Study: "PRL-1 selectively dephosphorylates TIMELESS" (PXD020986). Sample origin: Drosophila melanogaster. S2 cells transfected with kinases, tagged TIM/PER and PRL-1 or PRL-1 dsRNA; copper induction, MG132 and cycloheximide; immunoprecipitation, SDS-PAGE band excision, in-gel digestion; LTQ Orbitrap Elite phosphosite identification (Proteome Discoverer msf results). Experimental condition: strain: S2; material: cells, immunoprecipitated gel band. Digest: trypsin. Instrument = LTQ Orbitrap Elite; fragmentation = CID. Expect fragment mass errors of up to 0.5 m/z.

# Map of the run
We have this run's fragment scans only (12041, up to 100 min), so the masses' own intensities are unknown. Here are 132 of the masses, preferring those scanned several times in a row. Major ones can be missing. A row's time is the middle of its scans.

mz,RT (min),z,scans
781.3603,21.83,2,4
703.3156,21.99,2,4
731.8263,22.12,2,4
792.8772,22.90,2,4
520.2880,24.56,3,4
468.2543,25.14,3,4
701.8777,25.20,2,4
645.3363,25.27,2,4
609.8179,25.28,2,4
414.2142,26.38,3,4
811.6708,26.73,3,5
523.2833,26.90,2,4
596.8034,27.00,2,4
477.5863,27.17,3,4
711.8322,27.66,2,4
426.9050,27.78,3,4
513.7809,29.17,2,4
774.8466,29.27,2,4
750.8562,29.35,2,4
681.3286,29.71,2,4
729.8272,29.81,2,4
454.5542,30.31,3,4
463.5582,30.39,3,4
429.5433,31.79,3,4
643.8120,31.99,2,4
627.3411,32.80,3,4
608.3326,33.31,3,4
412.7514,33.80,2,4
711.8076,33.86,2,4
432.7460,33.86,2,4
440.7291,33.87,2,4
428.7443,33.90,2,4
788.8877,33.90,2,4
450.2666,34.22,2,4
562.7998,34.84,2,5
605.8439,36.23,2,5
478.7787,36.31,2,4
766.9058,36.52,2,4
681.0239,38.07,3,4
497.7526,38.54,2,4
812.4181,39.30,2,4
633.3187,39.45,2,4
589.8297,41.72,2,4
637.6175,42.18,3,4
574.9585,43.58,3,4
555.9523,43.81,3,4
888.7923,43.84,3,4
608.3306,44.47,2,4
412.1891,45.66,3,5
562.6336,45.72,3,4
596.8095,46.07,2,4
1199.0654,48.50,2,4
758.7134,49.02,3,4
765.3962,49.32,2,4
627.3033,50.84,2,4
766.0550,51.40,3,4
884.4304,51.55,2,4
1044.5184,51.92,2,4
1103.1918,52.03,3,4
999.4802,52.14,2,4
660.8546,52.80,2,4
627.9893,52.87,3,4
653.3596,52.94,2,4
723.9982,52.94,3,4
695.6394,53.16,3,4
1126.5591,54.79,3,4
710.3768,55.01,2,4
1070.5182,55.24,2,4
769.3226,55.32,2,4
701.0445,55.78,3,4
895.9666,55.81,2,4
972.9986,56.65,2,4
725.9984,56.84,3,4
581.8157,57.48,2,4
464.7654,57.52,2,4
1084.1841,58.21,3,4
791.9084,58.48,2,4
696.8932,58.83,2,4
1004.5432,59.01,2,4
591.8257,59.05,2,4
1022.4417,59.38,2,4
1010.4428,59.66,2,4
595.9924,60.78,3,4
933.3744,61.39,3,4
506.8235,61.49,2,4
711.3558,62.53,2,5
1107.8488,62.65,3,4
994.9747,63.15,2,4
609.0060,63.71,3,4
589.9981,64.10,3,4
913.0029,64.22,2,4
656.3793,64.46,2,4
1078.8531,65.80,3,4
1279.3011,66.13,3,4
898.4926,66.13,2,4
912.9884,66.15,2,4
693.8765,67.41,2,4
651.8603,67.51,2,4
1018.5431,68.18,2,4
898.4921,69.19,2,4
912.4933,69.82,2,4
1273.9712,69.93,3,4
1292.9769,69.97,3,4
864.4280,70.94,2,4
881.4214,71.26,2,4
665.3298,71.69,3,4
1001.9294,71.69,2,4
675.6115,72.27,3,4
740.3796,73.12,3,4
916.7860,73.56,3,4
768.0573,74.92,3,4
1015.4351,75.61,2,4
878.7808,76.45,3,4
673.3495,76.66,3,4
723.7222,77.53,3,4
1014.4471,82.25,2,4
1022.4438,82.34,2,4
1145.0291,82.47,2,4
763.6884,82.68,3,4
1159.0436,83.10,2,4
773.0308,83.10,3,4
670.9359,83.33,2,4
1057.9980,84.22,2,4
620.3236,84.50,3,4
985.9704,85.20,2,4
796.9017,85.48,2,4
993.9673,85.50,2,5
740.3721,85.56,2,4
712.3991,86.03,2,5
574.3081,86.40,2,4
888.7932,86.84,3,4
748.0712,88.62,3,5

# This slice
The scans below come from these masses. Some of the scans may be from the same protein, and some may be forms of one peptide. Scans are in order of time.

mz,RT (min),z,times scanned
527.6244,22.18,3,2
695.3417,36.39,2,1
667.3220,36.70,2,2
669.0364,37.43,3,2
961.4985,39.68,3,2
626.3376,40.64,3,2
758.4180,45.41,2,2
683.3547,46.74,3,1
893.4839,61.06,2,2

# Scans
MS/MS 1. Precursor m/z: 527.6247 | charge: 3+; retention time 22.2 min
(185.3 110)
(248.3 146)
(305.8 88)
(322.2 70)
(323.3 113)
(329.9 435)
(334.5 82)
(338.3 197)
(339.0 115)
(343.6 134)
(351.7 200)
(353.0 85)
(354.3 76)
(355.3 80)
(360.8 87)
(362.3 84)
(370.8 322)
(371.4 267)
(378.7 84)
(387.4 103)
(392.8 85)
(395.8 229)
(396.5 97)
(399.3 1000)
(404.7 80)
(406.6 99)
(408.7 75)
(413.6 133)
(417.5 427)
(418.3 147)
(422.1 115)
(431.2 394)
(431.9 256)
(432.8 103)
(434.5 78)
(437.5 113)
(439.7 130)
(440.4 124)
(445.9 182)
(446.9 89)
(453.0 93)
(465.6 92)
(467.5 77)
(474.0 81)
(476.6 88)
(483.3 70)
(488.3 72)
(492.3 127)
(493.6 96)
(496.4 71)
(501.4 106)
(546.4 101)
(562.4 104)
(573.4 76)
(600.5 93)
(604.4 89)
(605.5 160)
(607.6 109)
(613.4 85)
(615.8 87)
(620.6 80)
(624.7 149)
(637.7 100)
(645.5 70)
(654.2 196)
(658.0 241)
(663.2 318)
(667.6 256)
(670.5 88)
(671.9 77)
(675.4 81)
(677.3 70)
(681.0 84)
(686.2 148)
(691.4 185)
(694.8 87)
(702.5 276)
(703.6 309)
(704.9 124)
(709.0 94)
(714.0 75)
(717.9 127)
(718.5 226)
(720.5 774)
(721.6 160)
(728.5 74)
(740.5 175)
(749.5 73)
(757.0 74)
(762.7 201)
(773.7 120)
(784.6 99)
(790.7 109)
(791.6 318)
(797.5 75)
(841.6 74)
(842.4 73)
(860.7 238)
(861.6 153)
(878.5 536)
Labelled peaks: -
Leading candidate: unidentified

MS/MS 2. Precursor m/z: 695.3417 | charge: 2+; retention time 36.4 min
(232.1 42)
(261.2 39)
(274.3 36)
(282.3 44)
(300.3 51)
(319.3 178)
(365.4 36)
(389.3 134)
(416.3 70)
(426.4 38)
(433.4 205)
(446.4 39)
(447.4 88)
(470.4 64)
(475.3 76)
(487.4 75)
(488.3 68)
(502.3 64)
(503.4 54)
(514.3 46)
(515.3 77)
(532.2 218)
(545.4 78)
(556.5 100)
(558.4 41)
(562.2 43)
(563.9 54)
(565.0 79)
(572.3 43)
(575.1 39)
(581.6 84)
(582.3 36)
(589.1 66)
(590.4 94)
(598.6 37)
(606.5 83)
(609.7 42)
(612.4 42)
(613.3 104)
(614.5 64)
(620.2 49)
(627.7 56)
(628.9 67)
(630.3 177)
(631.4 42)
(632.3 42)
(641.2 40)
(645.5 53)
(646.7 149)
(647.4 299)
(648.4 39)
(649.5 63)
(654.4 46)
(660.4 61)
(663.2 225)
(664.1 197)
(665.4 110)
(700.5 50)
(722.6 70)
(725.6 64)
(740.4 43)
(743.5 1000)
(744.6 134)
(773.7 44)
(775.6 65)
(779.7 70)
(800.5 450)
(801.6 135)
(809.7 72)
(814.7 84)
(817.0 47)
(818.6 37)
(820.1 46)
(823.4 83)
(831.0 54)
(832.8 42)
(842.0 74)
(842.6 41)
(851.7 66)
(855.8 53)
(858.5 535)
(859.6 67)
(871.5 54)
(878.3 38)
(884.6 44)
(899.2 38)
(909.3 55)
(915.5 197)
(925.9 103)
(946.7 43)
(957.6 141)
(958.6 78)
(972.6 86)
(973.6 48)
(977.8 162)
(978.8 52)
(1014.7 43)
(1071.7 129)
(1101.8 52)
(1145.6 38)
Labelled peaks:
319.3: b2
389.3: y3
416.3: b3-NH3
433.4: b3
532.2: b4
630.3: b5-NH3
631.4: b5-NH3 isotope
646.7: y6
647.4: b5
648.4: b5 isotope
725.6: y7-H2O
743.5: y7
858.5: y8
859.6: y8 isotope
884.6: b8-H2O
957.6: y9
958.6: y9 isotope
1071.7: y10
Leading candidate: [Carbamidomethyl]-FNNVDPGTVVDR
Confidence in the match: 55%

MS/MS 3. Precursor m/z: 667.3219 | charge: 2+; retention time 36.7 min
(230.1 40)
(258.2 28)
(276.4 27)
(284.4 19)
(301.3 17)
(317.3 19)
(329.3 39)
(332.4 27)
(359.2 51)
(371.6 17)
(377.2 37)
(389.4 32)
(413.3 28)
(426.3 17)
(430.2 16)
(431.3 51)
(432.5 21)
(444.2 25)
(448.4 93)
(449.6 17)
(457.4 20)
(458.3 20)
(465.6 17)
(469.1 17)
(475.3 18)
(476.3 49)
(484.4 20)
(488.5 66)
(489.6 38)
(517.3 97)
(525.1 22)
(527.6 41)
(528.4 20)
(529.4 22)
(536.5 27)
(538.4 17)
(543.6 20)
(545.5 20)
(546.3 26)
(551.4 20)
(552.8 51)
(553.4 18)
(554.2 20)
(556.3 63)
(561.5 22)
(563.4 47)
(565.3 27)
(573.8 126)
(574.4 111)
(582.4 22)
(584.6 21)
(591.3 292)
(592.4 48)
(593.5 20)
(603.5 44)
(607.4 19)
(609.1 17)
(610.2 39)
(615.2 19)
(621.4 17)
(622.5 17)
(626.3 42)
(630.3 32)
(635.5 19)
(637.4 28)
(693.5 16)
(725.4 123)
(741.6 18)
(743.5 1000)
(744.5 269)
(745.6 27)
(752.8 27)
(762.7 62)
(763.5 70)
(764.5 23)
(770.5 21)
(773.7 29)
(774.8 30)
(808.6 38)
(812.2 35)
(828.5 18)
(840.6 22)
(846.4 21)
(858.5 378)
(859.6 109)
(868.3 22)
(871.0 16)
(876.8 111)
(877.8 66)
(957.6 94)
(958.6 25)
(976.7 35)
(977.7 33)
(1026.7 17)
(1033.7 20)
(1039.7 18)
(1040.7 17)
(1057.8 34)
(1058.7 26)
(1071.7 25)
Labelled peaks:
359.2: b3-H2O
377.2: b3
389.4: y3
448.4: a4
476.3: b4
563.4: a5
574.4: b5-NH3
591.3: b5
592.4: b5 isotope
725.4: y7-H2O
743.5: y7
744.5: y7 isotope
840.6: y8-H2O
846.4: b8
858.5: y8
859.6: y8 isotope
957.6: y9
958.6: y9 isotope
1071.7: y10
Leading candidate: FN[Deamidated]NVDPGTVVDR
Confidence in the match: 80%
Also possible: FNN[Deamidated]VDPGTVVDR (confidence 15%)
The peaks do not settle the modification site.

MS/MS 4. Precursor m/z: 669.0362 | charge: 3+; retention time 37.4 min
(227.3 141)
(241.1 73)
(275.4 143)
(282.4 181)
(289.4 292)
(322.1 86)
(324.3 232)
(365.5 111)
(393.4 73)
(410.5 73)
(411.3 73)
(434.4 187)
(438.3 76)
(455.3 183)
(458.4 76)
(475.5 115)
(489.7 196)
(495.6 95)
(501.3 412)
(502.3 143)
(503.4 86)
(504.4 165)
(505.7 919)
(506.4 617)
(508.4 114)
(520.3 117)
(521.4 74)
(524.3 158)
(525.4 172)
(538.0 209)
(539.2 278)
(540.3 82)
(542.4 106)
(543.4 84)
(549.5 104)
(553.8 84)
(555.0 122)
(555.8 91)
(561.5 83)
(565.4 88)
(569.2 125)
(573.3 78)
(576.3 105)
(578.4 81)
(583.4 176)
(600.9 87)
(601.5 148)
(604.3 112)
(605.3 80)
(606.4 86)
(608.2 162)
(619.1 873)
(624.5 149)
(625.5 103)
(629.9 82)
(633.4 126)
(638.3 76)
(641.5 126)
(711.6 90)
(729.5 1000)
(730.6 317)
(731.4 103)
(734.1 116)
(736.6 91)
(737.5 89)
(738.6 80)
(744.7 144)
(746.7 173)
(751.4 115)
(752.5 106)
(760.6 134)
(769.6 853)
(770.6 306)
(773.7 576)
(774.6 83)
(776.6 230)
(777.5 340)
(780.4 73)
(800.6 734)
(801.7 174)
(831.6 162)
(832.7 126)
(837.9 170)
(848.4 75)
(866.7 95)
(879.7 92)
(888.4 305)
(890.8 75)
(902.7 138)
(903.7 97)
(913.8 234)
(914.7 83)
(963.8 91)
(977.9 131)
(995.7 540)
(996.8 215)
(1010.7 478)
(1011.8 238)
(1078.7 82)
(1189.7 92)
Labelled peaks:
275.4: y2
365.5: y7 2+
505.7: y10 2+
619.1: y12 2+
729.5: y7
730.6: y7 isotope
744.7: b14 2+
769.6: b7
770.6: b7 isotope
773.7: y15 2+
780.4: b15 2+
800.6: y8
801.7: y8 isotope
837.9: y16 2+
866.7: b8
888.4: y17 2+
995.7: b9
996.8: b9 isotope
1010.7: y10
1011.8: y10 isotope
Leading candidate: TETKPLVPEPLAPNAGDKK
Confidence in the match: 99%

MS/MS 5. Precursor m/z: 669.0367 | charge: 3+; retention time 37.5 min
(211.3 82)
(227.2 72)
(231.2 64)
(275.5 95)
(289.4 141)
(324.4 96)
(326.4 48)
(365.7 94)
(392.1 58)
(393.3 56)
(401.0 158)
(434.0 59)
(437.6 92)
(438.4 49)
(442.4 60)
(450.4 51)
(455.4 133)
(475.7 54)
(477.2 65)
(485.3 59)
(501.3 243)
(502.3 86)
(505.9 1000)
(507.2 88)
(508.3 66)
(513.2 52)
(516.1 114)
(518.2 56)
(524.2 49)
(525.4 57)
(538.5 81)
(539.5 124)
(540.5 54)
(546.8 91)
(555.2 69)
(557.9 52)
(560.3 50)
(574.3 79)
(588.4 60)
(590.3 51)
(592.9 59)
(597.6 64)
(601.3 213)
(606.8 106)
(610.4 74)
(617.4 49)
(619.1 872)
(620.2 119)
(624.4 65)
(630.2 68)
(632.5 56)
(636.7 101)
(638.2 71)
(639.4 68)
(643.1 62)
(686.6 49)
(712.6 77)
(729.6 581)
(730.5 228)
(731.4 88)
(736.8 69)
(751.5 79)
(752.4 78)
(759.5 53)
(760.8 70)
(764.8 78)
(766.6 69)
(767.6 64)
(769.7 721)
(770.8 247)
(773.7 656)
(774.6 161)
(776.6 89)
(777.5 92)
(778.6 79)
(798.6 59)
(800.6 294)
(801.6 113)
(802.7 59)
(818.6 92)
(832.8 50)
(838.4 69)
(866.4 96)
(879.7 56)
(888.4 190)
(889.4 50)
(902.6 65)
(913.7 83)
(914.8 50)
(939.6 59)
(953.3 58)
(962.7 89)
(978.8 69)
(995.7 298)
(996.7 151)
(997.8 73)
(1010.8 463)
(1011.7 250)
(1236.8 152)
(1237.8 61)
Same precursor as scan 4 and at about the same time. Recurring here: scan 4's y2, y7, y8, y10, y10 2+, y12 2+, y15 2+ and y17 2+.
Labelled peaks:
231.2: b2
275.5: y2
401.0: y8 2+
442.4: b4-H2O
505.9: y10 2+
516.1: y15 3+
539.5: b5-H2O
546.8: b10 2+
619.1: y12 2+
632.5: y6
729.6: y7
730.5: y7 isotope
751.5: b7-H2O
769.7: b7
770.8: b7 isotope
773.7: y15 2+
800.6: y8
801.6: y8 isotope
866.4: b17 2+
888.4: y17 2+
913.7: y9
914.8: y9 isotope
995.7: b9
996.7: b9 isotope
1010.8: y10
1011.7: y10 isotope
1236.8: y12
1237.8: y12 isotope
Leading candidate: TETKPLVPEPLAPNAGDKK
Confidence in the match: 99%

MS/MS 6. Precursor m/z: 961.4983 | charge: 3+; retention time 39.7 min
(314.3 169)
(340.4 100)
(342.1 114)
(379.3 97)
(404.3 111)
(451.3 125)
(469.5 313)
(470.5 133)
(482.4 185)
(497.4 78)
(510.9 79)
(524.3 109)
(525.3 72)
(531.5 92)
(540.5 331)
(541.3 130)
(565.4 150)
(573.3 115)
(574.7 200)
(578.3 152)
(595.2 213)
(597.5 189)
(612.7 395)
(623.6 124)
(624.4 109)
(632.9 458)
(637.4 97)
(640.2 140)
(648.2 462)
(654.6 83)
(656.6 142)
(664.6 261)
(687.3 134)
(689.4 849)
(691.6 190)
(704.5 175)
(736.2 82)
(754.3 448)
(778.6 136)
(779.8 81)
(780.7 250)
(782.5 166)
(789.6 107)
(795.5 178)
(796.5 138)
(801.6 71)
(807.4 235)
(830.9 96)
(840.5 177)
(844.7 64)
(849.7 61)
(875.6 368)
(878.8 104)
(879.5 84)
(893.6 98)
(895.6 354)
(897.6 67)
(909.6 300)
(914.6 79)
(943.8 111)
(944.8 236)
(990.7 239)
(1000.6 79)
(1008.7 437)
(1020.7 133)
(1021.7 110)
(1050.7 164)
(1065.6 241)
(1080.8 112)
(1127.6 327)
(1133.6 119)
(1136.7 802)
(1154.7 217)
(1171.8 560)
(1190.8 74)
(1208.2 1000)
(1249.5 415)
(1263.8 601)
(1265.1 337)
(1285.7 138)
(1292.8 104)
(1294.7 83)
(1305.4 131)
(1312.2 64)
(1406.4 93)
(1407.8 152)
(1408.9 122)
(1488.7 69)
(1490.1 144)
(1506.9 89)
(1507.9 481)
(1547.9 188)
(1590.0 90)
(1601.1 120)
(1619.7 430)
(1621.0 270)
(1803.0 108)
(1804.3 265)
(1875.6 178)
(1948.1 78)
Labelled peaks:
314.3: b3
469.5: y5
470.5: y5 isotope
540.5: y6
597.5: y7
612.7: b6 or b13 2+
637.4: y8-NH3
648.2: b14 2+
654.6: y8
691.6: b7-H2O
704.5: b15 2+
754.3: b16 2+
782.5: y10
801.6: b17-H2O 2+
830.9: y18 2+
893.6: y11-NH3
990.7: b11-H2O
1008.7: b11
1020.7: y12-H2O
1171.8: y26 2+
1263.8: y14
1294.7: b14
1407.8: b15
1408.9: b15 isotope
1488.7: b16-H2O
1506.9: b16
Leading candidate: QGQQVAPGGGQNTAIVLPQQQGAGGAPGAPK
Confidence in the match: 90%

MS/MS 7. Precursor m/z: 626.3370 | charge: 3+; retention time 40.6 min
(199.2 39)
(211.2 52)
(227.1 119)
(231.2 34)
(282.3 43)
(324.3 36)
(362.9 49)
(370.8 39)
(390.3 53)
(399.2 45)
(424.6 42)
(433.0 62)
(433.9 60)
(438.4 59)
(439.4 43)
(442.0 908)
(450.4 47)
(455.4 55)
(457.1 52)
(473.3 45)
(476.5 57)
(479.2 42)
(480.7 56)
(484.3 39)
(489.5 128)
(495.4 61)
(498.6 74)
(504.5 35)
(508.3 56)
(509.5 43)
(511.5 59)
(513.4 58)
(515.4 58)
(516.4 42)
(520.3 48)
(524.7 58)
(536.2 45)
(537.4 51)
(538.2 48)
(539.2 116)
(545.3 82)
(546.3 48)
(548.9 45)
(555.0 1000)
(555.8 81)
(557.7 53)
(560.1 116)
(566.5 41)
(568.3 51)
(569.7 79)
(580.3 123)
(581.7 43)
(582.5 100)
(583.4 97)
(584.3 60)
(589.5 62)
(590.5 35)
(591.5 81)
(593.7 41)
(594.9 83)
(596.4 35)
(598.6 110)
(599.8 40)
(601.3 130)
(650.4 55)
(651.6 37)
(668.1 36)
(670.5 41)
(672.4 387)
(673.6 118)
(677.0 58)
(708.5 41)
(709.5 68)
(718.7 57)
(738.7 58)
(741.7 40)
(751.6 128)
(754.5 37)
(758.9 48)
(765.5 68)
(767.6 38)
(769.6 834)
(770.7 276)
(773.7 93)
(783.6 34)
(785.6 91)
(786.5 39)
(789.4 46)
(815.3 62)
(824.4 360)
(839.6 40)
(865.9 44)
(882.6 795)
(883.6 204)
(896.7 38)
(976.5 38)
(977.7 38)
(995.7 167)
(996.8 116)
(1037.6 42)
Against scan 4, the neutral mass is about 128.10 Da lighter. The peaks in common include that scan's b7 and b9. Moved by the same mass, divided by the ion's charge: scan 4's y7 to 601.3 (y6 here), y8 to 672.4 (y7 here), y10 to 882.6 (y9 here), y10 2+ to 442.0 (y9 2+ here), y12 2+ to 555.0 (y11 2+ here).
Labelled peaks:
231.2: b2
390.3: y4
442.0: y9 2+
489.5: b9-H2O 2+
555.0: y11 2+
601.3: y6
670.5: b6
672.4: y7
673.6: y7 isotope
751.6: b7-H2O
769.6: b7
770.7: b7 isotope
773.7: y15 2+
785.6: y8
786.5: y8 isotope
824.4: y16 2+
882.6: y9
883.6: y9 isotope
995.7: b9
996.8: b9 isotope
Leading candidate: TETKPLVPEPLAPNAGDK
Confidence in the match: 99%

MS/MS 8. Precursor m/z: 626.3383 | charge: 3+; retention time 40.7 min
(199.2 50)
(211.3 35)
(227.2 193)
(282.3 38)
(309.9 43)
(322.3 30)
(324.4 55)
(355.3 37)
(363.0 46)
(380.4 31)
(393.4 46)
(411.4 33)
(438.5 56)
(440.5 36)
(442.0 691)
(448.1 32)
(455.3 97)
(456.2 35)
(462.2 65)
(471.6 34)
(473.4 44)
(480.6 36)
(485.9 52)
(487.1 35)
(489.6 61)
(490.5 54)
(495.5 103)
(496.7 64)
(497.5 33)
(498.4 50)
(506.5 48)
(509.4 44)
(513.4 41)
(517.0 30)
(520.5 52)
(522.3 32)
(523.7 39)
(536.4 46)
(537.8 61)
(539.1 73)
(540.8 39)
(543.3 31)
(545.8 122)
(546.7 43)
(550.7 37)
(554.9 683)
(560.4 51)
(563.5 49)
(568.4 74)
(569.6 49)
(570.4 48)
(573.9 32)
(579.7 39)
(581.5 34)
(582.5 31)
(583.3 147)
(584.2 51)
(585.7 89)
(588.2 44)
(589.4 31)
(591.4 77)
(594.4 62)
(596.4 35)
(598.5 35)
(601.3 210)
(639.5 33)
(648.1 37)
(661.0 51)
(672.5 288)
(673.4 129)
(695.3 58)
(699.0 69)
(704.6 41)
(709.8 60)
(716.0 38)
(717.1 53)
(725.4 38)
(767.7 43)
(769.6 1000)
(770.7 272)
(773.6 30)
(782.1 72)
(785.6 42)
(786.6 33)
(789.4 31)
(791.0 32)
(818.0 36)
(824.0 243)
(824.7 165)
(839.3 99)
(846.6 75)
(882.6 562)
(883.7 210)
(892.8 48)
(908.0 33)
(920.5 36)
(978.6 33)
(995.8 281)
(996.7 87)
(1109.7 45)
The same precursor as scan 7 and at about the same time. Recurring here: scan 7's y6, y7, y8, y9, y9 2+, y11 2+, y15 2+ and y16 2+.
Labelled peaks:
442.0: y9 2+
545.8: y11-H2O 2+
554.9: y11 2+
583.3: y6-H2O
584.2: y6-H2O isotope
601.3: y6
661.0: y13 2+
672.5: y7
673.4: y7 isotope
769.6: b7
770.7: b7 isotope
773.6: y15 2+
785.6: y8
824.0: y16 2+
882.6: y9
883.7: y9 isotope
Leading candidate: TETKPLVPEPLAPNAGDK
Confidence in the match: 99%

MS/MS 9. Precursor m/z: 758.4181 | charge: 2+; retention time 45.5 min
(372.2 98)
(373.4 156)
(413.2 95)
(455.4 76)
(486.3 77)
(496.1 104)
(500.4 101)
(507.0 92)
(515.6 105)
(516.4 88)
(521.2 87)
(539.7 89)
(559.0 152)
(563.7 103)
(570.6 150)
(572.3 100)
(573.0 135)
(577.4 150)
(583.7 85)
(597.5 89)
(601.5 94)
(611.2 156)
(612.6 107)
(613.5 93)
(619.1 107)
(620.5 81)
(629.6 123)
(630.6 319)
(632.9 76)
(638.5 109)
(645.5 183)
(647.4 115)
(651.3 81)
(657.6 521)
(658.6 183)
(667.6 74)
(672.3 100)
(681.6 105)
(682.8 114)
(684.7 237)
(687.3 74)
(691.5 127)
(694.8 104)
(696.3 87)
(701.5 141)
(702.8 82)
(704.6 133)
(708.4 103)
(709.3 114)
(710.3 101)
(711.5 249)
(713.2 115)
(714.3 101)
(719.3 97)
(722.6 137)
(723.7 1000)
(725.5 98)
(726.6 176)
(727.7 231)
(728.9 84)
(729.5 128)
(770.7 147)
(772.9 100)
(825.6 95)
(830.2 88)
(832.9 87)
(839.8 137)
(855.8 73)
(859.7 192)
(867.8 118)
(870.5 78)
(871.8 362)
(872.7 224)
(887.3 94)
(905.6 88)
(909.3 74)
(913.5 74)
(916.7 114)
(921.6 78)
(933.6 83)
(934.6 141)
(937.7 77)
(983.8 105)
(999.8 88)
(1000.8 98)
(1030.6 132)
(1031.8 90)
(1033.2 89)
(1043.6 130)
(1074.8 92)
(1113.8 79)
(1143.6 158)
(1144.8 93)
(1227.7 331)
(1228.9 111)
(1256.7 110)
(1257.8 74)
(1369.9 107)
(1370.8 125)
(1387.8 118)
Labelled peaks:
373.4: y3
486.3: y4
500.4: b4-NH3 or y9 2+
645.5: b5
657.6: y6
658.6: y6 isotope
729.5: b6-NH3
770.7: y7
859.7: b7
871.8: y8
872.7: y8 isotope
916.7: b8
999.8: y9
1030.6: b9
1031.8: b9 isotope
1113.8: y10
1143.6: b10
1144.8: b10 isotope
1227.7: y11
1228.9: y11 isotope
1256.7: b11
1257.8: b11 isotope
1369.9: b12
1387.8: y12
Leading candidate: KC[Carbamidomethyl]NNQTIGNILLK
Confidence in the match: 99%

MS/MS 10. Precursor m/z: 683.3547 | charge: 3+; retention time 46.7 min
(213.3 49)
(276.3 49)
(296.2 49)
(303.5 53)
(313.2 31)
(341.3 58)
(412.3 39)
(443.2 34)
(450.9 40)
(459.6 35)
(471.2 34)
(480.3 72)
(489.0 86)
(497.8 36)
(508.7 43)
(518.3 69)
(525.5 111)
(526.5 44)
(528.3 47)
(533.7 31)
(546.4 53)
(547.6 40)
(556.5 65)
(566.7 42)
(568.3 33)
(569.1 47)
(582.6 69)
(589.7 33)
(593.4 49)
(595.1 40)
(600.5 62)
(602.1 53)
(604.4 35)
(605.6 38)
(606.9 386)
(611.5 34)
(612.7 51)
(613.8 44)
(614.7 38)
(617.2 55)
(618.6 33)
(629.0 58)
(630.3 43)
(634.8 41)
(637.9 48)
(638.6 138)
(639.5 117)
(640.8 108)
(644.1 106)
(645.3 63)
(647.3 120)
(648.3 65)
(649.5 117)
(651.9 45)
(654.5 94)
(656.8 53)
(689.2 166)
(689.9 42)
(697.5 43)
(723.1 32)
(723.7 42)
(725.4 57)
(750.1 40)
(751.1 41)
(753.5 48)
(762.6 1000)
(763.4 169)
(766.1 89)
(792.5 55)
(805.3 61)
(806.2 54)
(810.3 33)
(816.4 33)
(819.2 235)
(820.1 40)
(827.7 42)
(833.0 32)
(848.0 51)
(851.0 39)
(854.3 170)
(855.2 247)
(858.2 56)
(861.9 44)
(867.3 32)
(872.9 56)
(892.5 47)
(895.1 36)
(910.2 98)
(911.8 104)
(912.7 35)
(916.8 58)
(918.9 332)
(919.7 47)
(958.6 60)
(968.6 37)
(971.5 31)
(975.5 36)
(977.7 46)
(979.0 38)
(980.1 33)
Labelled peaks:
213.3: b2
341.3: b3
412.3: b4
489.0: y8 2+
525.5: b5
526.5: b5 isotope
606.9: y16-H2O 3+
640.8: y11 2+
654.5: b6-H2O
689.2: y12 2+
762.6: y13 2+
819.2: y14 2+
854.3: y15 2+
918.9: y16 2+
Leading candidate: LVQAIFPTSDPTTMQDKR
Confidence in the match: 98%

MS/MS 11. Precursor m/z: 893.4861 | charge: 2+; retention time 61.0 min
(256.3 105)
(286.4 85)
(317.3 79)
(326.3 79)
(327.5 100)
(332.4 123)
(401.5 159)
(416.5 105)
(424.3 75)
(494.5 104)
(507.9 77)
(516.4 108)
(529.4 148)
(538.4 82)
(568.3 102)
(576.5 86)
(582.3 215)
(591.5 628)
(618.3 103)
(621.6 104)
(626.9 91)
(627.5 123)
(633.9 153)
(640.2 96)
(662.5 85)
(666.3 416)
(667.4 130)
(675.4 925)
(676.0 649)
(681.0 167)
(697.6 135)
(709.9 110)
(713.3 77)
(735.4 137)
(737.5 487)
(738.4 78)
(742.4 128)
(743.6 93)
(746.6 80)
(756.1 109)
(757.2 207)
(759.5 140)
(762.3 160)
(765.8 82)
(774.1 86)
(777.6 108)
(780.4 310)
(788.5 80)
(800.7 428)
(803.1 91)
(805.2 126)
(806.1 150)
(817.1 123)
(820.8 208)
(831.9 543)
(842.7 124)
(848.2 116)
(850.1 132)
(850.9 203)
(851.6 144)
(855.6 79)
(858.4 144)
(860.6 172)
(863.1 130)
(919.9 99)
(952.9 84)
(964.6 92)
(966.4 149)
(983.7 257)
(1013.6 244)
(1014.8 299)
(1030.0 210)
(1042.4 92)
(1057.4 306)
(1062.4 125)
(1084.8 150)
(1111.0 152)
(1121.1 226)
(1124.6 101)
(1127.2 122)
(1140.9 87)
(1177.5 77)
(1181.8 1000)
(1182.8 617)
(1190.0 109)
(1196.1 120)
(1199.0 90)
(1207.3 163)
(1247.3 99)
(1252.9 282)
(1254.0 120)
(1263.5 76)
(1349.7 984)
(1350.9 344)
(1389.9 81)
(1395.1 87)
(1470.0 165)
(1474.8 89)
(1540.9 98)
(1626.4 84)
Labelled peaks:
256.3: b3-H2O
317.3: y3
416.5: y4
516.4: b5-H2O
529.4: y5
591.5: y11 2+
626.9: y12 2+
666.3: y6
667.4: y6 isotope
675.4: y13 2+
737.5: y7
738.4: y7 isotope
757.2: y14 2+
800.7: y15 2+
850.1: y16 2+
1013.6: y9
1084.8: y10
1181.8: y11
1182.8: y11 isotope
1252.9: y12
1254.0: y12 isotope
1349.7: y13
1350.9: y13 isotope
1470.0: b14
1540.9: b15
Leading candidate: SVSYPAPAYLAHLVAAR
Confidence in the match: 99%

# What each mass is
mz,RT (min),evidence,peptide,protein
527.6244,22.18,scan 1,not assigned,-
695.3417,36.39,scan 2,[Carbamidomethyl]-FNNVDPGTVVDR (uncertain),"AGO2, if the peptide is right"
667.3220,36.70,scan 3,FN[Deamidated]NVDPGTVVDR (site uncertain),AGO2
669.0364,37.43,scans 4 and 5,TETKPLVPEPLAPNAGDKK,nej
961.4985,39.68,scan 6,QGQQVAPGGGQNTAIVLPQQQGAGGAPGAPK,nej
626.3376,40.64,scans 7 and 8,TETKPLVPEPLAPNAGDK,nej
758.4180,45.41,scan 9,KC[Carbamidomethyl]NNQTIGNILLK,AGO2
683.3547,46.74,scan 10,LVQAIFPTSDPTTMQDKR,nej
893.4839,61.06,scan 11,SVSYPAPAYLAHLVAAR,AGO2

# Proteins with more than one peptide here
- Scans 3, 9 and 11: 3 peptides of Protein argonaute-2 (AGO2, Q9VUQ5). These scans cover residues 923-935, 1093-1104 and 1162-1178 of its 1214 residues. Scan 2 may belong here too.
- Scans 4, 5, 6, 7, 8 and 10: 4 peptides of histone acetyltransferase (nej, M9MS40). These scans cover residues 669-699, 965-982 and 1680-1698 of its 3282 residues.